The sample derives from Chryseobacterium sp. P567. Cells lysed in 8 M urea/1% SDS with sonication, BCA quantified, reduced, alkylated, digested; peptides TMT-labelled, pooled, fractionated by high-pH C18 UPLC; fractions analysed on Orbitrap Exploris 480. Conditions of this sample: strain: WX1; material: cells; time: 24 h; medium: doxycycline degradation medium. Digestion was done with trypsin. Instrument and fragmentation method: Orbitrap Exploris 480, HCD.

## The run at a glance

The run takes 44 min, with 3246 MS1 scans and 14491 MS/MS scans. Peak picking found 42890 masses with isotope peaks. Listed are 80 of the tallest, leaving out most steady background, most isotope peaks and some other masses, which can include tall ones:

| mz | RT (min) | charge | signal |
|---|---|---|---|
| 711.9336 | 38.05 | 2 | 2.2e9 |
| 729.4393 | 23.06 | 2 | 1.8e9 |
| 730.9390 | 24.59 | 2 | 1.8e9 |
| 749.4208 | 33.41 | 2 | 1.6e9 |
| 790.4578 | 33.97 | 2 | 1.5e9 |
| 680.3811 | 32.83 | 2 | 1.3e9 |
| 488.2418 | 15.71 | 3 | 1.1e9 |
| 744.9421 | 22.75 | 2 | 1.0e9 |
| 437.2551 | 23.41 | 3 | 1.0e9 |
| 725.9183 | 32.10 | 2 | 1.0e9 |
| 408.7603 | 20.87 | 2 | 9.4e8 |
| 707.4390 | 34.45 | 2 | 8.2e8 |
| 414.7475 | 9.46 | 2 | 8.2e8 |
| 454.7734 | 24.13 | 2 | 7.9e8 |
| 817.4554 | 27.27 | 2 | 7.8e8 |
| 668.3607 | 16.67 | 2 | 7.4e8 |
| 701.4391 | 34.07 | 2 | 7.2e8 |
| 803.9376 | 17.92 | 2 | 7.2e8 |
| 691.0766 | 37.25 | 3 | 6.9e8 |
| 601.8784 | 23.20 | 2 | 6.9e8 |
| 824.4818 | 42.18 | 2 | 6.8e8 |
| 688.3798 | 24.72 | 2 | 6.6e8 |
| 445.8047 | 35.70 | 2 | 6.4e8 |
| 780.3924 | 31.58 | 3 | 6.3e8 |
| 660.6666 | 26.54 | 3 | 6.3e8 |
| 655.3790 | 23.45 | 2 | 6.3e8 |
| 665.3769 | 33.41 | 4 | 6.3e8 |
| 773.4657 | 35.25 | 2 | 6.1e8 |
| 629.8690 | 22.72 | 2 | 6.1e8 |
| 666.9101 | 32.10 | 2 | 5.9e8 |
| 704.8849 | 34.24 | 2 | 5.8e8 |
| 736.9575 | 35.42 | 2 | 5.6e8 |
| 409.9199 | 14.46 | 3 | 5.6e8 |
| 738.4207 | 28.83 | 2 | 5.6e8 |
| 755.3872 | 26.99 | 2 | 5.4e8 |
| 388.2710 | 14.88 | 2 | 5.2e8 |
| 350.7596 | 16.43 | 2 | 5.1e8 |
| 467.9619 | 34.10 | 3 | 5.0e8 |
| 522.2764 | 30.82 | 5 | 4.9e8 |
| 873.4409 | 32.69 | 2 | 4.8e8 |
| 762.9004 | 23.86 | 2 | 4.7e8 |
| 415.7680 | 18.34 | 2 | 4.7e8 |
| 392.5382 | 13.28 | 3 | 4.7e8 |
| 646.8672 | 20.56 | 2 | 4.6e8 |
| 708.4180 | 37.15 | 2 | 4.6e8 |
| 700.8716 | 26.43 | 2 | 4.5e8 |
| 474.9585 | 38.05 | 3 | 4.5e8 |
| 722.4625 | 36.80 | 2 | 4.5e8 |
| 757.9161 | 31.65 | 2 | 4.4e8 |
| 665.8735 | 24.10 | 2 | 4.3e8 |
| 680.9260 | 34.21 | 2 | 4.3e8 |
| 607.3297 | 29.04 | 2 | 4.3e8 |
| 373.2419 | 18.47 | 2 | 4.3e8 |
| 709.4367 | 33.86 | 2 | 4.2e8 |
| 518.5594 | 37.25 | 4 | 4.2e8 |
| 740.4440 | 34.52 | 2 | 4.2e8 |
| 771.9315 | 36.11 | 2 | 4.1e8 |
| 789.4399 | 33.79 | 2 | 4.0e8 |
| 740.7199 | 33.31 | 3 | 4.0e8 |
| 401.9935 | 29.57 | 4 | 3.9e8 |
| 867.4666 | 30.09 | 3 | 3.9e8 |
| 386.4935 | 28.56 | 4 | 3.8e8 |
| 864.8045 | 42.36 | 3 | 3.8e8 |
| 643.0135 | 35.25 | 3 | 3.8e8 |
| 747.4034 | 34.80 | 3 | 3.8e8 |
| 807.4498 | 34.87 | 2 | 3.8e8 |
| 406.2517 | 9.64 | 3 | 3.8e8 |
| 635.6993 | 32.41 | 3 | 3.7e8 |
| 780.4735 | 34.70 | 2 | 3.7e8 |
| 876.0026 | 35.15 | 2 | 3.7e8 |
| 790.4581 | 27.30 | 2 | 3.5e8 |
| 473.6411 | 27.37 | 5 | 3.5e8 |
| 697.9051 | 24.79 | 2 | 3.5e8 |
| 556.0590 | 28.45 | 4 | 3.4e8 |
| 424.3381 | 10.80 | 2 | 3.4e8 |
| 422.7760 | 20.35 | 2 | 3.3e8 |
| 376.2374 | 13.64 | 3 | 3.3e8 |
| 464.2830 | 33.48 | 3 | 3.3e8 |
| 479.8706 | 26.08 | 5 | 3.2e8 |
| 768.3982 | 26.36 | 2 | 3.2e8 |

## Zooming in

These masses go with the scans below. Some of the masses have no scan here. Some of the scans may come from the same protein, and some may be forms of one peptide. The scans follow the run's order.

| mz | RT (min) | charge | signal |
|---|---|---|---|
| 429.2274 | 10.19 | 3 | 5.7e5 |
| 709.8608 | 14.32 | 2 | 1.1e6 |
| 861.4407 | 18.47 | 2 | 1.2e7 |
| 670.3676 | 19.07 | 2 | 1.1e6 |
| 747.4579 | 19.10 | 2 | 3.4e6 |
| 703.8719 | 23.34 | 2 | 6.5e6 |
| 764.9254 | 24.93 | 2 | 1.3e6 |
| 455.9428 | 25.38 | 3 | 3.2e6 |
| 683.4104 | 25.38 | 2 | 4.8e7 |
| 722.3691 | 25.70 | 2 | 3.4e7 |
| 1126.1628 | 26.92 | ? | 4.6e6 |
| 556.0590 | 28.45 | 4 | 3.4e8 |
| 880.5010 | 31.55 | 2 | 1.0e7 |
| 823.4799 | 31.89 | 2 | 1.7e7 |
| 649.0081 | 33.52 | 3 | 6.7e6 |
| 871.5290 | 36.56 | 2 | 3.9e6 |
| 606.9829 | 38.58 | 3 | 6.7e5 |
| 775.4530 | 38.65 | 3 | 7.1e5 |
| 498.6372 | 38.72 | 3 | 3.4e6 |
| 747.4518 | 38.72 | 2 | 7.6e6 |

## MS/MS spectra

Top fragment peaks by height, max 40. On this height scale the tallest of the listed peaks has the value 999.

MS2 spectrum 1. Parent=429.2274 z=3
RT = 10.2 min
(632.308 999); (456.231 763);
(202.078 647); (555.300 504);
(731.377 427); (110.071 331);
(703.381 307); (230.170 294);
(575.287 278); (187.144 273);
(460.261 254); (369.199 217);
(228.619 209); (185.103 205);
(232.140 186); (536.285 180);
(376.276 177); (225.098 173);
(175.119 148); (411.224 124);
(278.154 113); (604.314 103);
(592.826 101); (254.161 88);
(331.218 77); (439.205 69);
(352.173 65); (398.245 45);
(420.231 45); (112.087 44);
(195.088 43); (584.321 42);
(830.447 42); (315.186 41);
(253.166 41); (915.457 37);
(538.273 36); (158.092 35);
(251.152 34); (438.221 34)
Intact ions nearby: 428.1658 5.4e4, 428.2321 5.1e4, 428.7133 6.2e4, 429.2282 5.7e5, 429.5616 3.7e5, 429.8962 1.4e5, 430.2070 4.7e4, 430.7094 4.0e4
Plausible peptides:
- [TMT6plex]-TEN[Deamidated]GVVSHGR	confident, 99%
Assigned peaks:
175.119  y1
232.140  y2
369.199  y3
185.103  y3++
456.231  y4
228.619  y4++
555.300  y5
278.154  y5++
331.218  b1
460.261  b2
575.287  b3
632.308  b4
731.377  b5
830.447  b6
158.092  y1-NH3
352.173  y3-NH3
438.221  y4-H2O
439.205  y4-NH3
538.273  y5-NH3
604.314  a4
703.381  a5
195.088  int HG
225.098  int SH
110.071  imm(H)
112.087  imm(R-NH3)
230.170  intact tag

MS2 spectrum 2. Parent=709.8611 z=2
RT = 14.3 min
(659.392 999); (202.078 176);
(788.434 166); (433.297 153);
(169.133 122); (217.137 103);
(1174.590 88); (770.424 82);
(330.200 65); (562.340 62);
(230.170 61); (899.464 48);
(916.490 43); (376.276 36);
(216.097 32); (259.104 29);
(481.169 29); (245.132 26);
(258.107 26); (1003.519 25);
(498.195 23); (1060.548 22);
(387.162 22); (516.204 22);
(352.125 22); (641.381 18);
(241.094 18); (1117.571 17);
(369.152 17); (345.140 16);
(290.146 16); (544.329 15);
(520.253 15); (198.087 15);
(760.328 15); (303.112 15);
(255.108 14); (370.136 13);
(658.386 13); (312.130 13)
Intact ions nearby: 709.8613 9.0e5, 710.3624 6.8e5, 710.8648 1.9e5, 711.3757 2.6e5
Plausible peptides:
- LMGGGSQEPEGK[TMT6plex]	confident, 99%
Assigned peaks:
376.276  y1
433.297  y2
562.340  y3
659.392  y4
788.434  y5
916.490  y6
1003.519  y7
1060.548  y8
1117.571  y9
1174.590  y10
245.132  b2
760.328  b8
544.329  y3-H2O
641.381  y4-H2O
770.424  y5-H2O
899.464  y6-NH3
217.137  a2
198.087  int SQ-H2O
216.097  int SQ
258.107  int QE
259.104  int GGGS
303.112  int MGGG
345.140  int SQE
230.170  intact tag

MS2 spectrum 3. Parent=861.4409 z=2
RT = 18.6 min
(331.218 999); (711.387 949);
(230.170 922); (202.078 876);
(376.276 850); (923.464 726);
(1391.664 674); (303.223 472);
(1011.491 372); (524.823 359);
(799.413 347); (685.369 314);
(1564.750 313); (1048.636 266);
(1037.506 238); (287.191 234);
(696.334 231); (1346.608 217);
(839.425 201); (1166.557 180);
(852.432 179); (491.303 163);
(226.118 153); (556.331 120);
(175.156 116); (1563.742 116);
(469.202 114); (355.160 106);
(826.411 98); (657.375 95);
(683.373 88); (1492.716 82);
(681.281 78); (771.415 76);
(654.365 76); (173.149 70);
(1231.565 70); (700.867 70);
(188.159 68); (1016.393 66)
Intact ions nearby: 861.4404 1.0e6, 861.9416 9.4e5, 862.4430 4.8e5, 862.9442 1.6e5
Plausible peptides:
- [TMT6plex]-TPQENPDGYDK[TMT6plex]	confident, 99%
Assigned peaks:
376.276  y1
491.303  y2
654.365  y3
711.387  y4
826.411  y5
923.464  y6
1037.506  y7
1166.557  y8
1391.664  y10
696.334  y10++
331.218  b1
556.331  b3
685.369  b4
799.413  b5
1011.491  b7
1231.565  b9
1346.608  b10
303.223  a1
657.375  a4
771.415  a5
852.432  parent-H2O++
226.118  int PQ
355.160  int PQE
469.202  int PQEN
681.281  int PQENPD
230.170  intact tag

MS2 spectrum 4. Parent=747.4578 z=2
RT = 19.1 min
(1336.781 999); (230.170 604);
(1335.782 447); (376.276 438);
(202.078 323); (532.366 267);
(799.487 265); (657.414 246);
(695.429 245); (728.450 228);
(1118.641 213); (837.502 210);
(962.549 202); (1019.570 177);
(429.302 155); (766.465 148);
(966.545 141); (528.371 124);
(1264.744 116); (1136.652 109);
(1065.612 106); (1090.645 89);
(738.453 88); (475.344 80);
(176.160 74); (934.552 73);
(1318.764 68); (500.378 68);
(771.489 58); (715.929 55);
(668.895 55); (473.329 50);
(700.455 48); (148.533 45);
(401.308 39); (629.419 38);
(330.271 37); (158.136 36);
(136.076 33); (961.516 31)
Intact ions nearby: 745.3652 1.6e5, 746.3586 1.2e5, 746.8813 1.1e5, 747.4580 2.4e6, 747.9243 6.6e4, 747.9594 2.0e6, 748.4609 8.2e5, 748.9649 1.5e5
Plausible peptides:
- K[TMT6plex]AVEAAYGVK[TMT6plex]	fairly confident, 95%
Assigned peaks:
376.276  y1
475.344  y2
532.366  y3
695.429  y4
766.465  y5
837.502  y6
966.545  y7
1065.612  y8
1136.652  y9
429.302  b2
528.371  b3
657.414  b4
728.450  b5
799.487  b6
962.549  b7
1019.570  b8
1118.641  b9
330.271  a1
401.308  a2
500.378  a3
629.419  a4
700.455  a5
771.489  a6
934.552  a7
1090.645  a9
738.453  parent-H2O++
136.076  imm(Y)
230.170  intact tag

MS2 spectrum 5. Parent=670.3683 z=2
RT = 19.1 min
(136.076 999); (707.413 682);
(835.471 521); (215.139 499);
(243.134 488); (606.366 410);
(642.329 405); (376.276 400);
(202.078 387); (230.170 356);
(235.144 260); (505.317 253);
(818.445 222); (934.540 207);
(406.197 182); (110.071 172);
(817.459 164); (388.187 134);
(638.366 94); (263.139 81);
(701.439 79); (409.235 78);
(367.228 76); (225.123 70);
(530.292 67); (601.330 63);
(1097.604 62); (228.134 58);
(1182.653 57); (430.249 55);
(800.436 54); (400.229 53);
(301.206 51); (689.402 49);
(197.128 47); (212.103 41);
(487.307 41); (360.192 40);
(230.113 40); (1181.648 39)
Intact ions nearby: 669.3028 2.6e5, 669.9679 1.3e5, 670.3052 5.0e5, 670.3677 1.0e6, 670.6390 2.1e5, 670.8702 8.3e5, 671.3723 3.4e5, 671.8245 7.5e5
Plausible peptides:
- EIYVQTTEK[TMT6plex]	confident, 99%
Assigned peaks:
376.276  y1
505.317  y2
606.366  y3
707.413  y4
835.471  y5
934.540  y6
1097.604  y7
243.134  b2
406.197  b3
487.307  y2-H2O
689.402  y4-H2O
817.459  y5-H2O
818.445  y5-NH3
409.235  y5-H2O++
225.123  b2-H2O
388.187  b3-H2O
215.139  a2
212.103  int QT-H2O
228.134  int VQ
230.113  int QT
235.144  int YV-CO
263.139  int YV
136.076  imm(Y)
230.170  intact tag

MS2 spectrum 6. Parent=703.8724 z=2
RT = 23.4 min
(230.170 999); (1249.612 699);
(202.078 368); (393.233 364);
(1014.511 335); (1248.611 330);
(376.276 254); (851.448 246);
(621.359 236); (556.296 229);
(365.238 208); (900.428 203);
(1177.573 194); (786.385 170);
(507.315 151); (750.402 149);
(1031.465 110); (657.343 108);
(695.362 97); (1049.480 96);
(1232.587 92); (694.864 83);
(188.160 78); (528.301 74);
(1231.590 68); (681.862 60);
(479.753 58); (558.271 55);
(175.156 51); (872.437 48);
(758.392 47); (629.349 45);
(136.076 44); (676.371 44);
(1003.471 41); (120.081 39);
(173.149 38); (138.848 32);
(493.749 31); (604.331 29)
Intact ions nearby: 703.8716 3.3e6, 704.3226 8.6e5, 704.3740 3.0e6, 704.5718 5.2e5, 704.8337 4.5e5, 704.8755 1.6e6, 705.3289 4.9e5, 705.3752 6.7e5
Plausible peptides:
- [TMT6plex]-YYTENMK[TMT6plex]	confident, 99%
Assigned peaks:
376.276  y1
507.315  y2
621.359  y3
750.402  y4
851.448  y5
1014.511  y6
393.233  b1
556.296  b2
657.343  b3
786.385  b4
900.428  b5
1031.465  b6
604.331  y3-NH3
365.238  a1
528.301  a2
629.349  a3
758.392  a4
872.437  a5
1003.471  a6
694.864  parent-H2O++
695.362  parent-NH3++
136.076  imm(Y)
230.170  intact tag

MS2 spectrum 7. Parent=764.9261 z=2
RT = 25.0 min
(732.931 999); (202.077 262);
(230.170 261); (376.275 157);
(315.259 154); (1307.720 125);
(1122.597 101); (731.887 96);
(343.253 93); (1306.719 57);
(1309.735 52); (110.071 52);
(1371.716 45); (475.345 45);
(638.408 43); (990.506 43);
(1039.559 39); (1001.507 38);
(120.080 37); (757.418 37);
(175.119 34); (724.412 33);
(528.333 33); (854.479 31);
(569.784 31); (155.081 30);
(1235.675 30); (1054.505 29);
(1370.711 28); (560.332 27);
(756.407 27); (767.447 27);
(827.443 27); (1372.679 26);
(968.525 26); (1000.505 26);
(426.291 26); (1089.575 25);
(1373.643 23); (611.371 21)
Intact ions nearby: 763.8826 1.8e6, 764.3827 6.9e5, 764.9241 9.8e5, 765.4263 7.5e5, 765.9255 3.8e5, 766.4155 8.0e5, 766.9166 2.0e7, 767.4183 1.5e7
Plausible peptides:
- [TMT6plex]-IM[Oxidation]ANSEYVK[TMT6plex]	confident, 99%
Assigned peaks:
376.275  y1
475.345  y2
638.408  y3
767.447  y4
854.479  y5
968.525  y6
1039.559  y7
343.253  b1
1054.505  b7
1122.597  y8-CH4SO
426.291  b2-CH4SO
611.371  b4-CH4SO
827.443  b6-CH4SO
990.506  b7-CH4SO
1089.575  b8-CH4SO
315.259  a1
756.407  parent-NH3++
230.170  intact tag

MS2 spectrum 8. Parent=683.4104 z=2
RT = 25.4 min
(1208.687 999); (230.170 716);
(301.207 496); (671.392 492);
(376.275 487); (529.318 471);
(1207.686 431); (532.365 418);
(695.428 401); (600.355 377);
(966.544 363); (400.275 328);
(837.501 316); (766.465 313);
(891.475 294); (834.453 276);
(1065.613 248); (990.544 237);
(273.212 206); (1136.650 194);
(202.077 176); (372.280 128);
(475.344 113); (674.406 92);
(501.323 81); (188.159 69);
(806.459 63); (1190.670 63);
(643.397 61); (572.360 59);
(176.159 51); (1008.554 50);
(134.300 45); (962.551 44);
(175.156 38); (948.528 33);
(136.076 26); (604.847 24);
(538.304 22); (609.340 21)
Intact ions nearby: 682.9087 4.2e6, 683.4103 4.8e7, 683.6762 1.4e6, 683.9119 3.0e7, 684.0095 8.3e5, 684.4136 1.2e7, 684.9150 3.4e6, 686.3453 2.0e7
Relative to scan 4, the neutral mass is about 128.09 Da lighter. Recurring here: that scan's y1, y2, y3, y4, y5, y6, y7 and y8. Moved by the same mass: that scan's b2 to 301.207 (b1 here), b3 to 400.275 (b2 here), b4 to 529.318 (b3 here), b5 to 600.355 (b4 here), b6 to 671.392 (b5 here).
Plausible peptides:
- [TMT6plex]-AVEAAYGVK[TMT6plex]	confident, 99%
Assigned peaks:
376.275  y1
475.344  y2
532.365  y3
695.428  y4
766.465  y5
837.501  y6
966.544  y7
1065.613  y8
301.207  b1
400.275  b2
529.318  b3
600.355  b4
671.392  b5
834.453  b6
891.475  b7
990.544  b8
948.528  y7-H2O
273.212  a1
372.280  a2
501.323  a3
572.360  a4
643.397  a5
806.459  a6
962.551  a8
674.406  parent-H2O++
136.076  imm(Y)
230.170  intact tag

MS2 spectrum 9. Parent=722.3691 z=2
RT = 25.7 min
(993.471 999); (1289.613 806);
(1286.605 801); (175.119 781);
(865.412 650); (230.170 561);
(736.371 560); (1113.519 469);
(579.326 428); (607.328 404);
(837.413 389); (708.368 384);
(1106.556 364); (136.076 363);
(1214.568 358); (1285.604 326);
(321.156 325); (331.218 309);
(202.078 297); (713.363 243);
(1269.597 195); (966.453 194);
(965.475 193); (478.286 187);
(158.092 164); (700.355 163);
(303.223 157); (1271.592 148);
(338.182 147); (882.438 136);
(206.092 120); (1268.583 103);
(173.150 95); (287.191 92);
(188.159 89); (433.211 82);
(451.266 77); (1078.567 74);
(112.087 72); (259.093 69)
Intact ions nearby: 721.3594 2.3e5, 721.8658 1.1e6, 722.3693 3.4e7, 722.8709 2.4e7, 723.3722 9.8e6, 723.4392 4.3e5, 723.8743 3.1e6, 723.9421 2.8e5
Plausible peptides:
- [TMT6plex]-TFEEEQIYR	confident, 99%
Assigned peaks:
175.119  y1
338.182  y2
451.266  y3
579.326  y4
708.368  y5
837.413  y6
966.453  y7
1113.519  y8
331.218  b1
478.286  b2
607.328  b3
736.371  b4
865.412  b5
993.471  b6
1106.556  b7
158.092  y1-NH3
321.156  y2-NH3
303.223  a1
965.475  a6
1078.567  a7
713.363  parent-H2O++
259.093  int EE
112.087  imm(R-NH3)
136.076  imm(Y)
230.170  intact tag

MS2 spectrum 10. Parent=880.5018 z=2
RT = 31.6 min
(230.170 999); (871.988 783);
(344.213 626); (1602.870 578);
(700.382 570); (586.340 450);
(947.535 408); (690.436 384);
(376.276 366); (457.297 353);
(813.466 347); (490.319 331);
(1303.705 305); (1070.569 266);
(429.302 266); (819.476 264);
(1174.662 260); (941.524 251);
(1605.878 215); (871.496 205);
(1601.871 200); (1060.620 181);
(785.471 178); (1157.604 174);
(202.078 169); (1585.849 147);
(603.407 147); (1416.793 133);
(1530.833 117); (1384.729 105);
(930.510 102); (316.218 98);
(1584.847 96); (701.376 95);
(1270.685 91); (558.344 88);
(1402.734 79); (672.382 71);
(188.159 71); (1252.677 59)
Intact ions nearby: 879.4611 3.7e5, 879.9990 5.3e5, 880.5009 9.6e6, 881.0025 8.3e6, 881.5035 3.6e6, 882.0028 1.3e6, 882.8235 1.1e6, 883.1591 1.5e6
Plausible peptides:
- [TMT6plex]-NIENIQESLNK[TMT6plex]	confident, 99%
Assigned peaks:
376.276  y1
490.319  y2
603.407  y3
690.436  y4
819.476  y5
947.535  y6
1060.620  y7
1174.662  y8
1303.705  y9
1416.793  y10
344.213  b1
457.297  b2
586.340  b3
700.382  b4
813.466  b5
941.524  b6
1070.569  b7
1157.604  b8
1270.685  b9
1384.729  b10
930.510  y6-NH3
1252.677  b9-H2O
316.218  a1
429.302  a2
558.344  a3
785.471  a5
871.496  parent-H2O++
871.988  parent-NH3++
230.170  intact tag

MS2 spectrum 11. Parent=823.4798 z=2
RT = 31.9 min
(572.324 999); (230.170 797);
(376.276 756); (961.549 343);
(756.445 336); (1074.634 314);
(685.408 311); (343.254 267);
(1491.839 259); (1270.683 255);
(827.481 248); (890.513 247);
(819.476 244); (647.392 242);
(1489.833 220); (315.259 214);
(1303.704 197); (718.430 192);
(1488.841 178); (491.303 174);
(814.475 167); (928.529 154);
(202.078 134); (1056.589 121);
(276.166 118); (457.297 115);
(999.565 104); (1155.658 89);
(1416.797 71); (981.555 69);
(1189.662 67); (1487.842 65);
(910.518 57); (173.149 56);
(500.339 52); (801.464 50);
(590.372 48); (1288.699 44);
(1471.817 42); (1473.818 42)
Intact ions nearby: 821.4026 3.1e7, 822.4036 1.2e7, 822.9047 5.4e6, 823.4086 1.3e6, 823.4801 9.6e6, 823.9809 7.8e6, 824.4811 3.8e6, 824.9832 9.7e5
Plausible peptides:
- [TMT6plex]-INDIAATAGVDK[TMT6plex]	confident, 99%
Assigned peaks:
376.276  y1
491.303  y2
590.372  y3
647.392  y4
718.430  y5
819.476  y6
890.513  y7
961.549  y8
1074.634  y9
1189.662  y10
1303.704  y11
343.254  b1
457.297  b2
572.324  b3
685.408  b4
756.445  b5
827.481  b6
928.529  b7
999.565  b8
1056.589  b9
1155.658  b10
1270.683  b11
801.464  y6-H2O
910.518  b7-H2O
981.555  b8-H2O
315.259  a1
814.475  parent-H2O++
230.170  intact tag

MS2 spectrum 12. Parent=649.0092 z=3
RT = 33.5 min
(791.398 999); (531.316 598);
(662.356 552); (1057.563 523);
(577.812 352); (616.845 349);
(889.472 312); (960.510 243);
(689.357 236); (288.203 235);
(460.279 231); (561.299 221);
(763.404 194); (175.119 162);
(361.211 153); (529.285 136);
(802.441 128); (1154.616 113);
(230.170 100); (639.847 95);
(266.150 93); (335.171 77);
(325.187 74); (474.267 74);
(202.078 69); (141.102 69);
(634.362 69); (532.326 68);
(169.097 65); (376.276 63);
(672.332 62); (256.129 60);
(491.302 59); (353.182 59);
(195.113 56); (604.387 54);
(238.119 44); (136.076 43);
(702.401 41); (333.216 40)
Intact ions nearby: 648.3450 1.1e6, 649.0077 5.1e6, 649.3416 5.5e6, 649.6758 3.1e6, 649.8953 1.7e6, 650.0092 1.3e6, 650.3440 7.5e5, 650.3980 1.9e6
Plausible peptides:
- [TMT6plex]-MVAMEPPASLQSGEIR	confident, 99%
Assigned peaks:
175.119  y1
288.203  y2
474.267  y4
561.299  y5
689.357  y6
802.441  y7
889.472  y8
960.510  y9
1057.563  y10
529.285  y10++
1154.616  y11
577.812  y11++
361.211  b1
460.279  b2
531.316  b3
662.356  b4
791.398  b5
672.332  y6-NH3
333.216  a1
634.362  a4
763.404  a5
141.102  int PA-CO
169.097  int PA
195.113  int PP
238.119  int PAS-H2O
256.129  int PAS
266.150  int PPA
353.182  int PPAS
230.170  intact tag

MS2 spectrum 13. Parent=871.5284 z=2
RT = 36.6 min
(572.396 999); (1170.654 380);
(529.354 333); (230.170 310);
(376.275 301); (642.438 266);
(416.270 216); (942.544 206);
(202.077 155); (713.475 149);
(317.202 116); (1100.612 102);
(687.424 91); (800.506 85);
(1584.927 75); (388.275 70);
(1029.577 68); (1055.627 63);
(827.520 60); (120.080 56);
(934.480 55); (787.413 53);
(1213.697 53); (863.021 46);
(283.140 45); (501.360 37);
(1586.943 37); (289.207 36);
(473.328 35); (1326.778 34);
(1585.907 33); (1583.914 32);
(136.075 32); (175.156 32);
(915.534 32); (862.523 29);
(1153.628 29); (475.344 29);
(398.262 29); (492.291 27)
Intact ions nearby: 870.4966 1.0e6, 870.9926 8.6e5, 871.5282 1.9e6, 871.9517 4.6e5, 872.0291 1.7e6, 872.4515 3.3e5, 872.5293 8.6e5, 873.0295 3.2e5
Plausible peptides:
- [TMT6plex]-SVLLANDIDPVK[TMT6plex]	confident, 99%
Assigned peaks:
376.275  y1
475.344  y2
572.396  y3
687.424  y4
800.506  y5
915.534  y6
1029.577  y7
1100.612  y8
1213.697  y9
1326.778  y10
317.202  b1
416.270  b2
529.354  b3
642.438  b4
713.475  b5
827.520  b6
942.544  b7
1055.627  b8
1170.654  b9
398.262  b2-H2O
1153.628  b9-NH3
289.207  a1
388.275  a2
501.360  a3
862.523  parent-H2O++
230.170  intact tag
863.021  parent-H2O++ 13C

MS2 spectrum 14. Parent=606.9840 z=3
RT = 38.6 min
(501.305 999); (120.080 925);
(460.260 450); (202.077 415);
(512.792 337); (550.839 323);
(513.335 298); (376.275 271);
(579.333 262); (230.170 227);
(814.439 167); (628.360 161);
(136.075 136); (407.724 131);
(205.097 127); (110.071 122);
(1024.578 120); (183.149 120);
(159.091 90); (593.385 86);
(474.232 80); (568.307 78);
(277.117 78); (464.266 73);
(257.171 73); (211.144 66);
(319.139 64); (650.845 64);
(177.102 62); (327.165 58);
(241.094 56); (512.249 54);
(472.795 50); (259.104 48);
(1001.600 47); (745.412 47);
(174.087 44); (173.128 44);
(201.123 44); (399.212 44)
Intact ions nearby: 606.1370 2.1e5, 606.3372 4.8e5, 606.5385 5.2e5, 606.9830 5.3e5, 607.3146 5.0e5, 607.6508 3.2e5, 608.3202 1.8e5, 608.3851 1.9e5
Plausible peptides:
- FGNSIFEPLWDHK[TMT6plex]	confident, 99%
Assigned peaks:
376.275  y1
513.335  y2
257.171  y2++
628.360  y3
814.439  y4
407.724  y4++
464.266  y5++
1024.578  y6
512.792  y6++
650.845  y8++
205.097  b2
319.139  b3
399.212  y4-NH3++
568.307  y7-H2O++
177.102  a2
173.128  int SI-CO
183.149  int PL-CO
201.123  int SI
211.144  int PL
241.094  int GNS-H2O
259.104  int GNS
277.117  int FE
512.249  int PLWD
110.071  imm(H)
120.080  imm(F)
159.091  imm(W)
230.170  intact tag

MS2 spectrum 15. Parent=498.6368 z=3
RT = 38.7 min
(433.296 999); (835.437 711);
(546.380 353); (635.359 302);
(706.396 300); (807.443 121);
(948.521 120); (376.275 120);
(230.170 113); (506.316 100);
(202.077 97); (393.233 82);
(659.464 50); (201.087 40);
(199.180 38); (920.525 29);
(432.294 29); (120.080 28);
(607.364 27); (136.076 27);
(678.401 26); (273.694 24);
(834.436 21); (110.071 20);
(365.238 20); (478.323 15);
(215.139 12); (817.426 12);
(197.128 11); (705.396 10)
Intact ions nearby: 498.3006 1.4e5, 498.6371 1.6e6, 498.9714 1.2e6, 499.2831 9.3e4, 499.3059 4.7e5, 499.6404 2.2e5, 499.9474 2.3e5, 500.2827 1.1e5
Plausible peptides:
- [TMT6plex]-YLEAELLGK[TMT6plex]	confident, 99%
Assigned peaks:
376.275  y1
433.296  y2
546.380  y3
273.694  y3++
659.464  y4
393.233  b1
506.316  b2
635.359  b3
706.396  b4
835.437  b5
948.521  b6
817.426  b5-H2O
365.238  a1
478.323  a2
607.364  a3
678.401  a4
807.443  a5
920.525  a6
201.087  int EA
136.076  imm(Y)
230.170  intact tag

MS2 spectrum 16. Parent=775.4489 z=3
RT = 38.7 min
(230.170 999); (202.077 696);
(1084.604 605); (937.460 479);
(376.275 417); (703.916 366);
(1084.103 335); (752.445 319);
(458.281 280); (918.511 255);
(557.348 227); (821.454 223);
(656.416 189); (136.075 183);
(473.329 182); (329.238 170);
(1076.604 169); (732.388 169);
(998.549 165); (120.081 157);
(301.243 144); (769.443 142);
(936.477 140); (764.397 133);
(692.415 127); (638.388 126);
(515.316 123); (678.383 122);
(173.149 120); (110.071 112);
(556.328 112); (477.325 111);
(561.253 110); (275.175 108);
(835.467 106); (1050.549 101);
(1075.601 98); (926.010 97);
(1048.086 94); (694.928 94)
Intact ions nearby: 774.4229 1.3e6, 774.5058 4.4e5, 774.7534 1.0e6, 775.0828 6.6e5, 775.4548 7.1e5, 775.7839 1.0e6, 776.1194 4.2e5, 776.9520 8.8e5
Plausible peptides:
- [TMT6plex]-VEVVFDK[TMT6plex]IDENTTK[TMT6plex]	confident, 99%
Assigned peaks:
376.275  y1
477.325  y2
692.415  y4
821.454  y5
936.477  y6
703.916  y8++
998.549  y13++
329.238  b1
458.281  b2
557.348  b3
656.416  b4
918.511  b6
638.388  b7++
694.928  b8++
752.445  b9++
301.243  a1
769.443  parent-H2O+++
120.081  imm(F)
230.170  intact tag

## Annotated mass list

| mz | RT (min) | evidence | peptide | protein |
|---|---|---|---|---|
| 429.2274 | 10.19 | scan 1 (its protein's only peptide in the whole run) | [TMT6plex]-TEN[Deamidated]GVVSHGR | Polysaccharide export protein (A0A411DJR2) (rests on one peptide) |
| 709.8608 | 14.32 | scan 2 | LMGGGSQEPEGK[TMT6plex] | YfhO family protein (A0A411DJ04) |
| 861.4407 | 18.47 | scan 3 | [TMT6plex]-TPQENPDGYDK[TMT6plex] | S9 family peptidase (A0A411DPV5) |
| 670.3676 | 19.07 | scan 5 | EIYVQTTEK[TMT6plex] | S9 family peptidase (A0A411DPV5) |
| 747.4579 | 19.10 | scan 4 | K[TMT6plex]AVEAAYGVK[TMT6plex] | rplW |
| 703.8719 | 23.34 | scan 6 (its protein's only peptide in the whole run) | [TMT6plex]-YYTENMK[TMT6plex] | HAD family phosphatase (A0A411DT06) (rests on one peptide) |
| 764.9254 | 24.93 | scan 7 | [TMT6plex]-IM[Oxidation]ANSEYVK[TMT6plex] | YfhO family protein (A0A411DJ04) |
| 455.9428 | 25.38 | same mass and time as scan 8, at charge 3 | [TMT6plex]-AVEAAYGVK[TMT6plex] | rplW |
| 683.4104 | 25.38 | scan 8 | [TMT6plex]-AVEAAYGVK[TMT6plex] | rplW |
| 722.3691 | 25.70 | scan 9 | [TMT6plex]-TFEEEQIYR | zwf |
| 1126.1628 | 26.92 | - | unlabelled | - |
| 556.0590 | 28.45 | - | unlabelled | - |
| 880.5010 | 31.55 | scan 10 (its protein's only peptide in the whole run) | [TMT6plex]-NIENIQESLNK[TMT6plex] | Transcriptional regulator (A0A411DTI5) (rests on one peptide) |
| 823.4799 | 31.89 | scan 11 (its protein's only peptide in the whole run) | [TMT6plex]-INDIAATAGVDK[TMT6plex] | TetR/AcrR family transcriptional regulator (A0A411DHK0) (rests on one peptide) |
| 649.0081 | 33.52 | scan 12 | [TMT6plex]-MVAMEPPASLQSGEIR | zwf |
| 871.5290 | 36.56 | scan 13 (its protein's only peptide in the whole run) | [TMT6plex]-SVLLANDIDPVK[TMT6plex] | Ubiquinone biosynthesis protein (A0A0N0IXM5) (rests on one peptide) |
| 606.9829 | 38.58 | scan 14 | FGNSIFEPLWDHK[TMT6plex] | zwf |
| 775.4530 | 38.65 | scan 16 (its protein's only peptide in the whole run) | [TMT6plex]-VEVVFDK[TMT6plex]IDENTTK[TMT6plex] | Activator of HSP90 ATPase (A0A411DM70) (rests on one peptide) |
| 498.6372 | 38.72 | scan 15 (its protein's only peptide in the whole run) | [TMT6plex]-YLEAELLGK[TMT6plex] | Lipid A biosynthesis acyltransferase (A0A411DNV5) (rests on one peptide) |
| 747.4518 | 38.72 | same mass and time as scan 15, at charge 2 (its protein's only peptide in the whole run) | [TMT6plex]-YLEAELLGK[TMT6plex] | Lipid A biosynthesis acyltransferase (A0A411DNV5) (rests on one peptide) |

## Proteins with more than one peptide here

- Scans 2 and 7: 2 peptides of YfhO family protein (EU348_03905, A0A411DJ04, Chryseobacterium indologenes). These scans cover residues 242-250 and 294-305 of its 846 residues.
- Scans 3 and 5: 2 peptides of S9 family peptidase (EU348_14890, A0A411DPV5, Chryseobacterium indologenes). These scans cover residues 368-376 and 622-632 of its 709 residues.
- Scans 4 and 8: 2 peptides of Large ribosomal subunit protein uL23 (rplW, A0A1Z3W7F4, Chryseobacterium indologenes). These scans cover residues 38-47 of its 96 residues.
- Scans 9, 12 and 14: 3 peptides of Glucose-6-phosphate 1-dehydrogenase (zwf, A0A411DHJ7, Chryseobacterium indologenes). These scans cover residues 174-182, 200-212 and 254-269 of its 493 residues.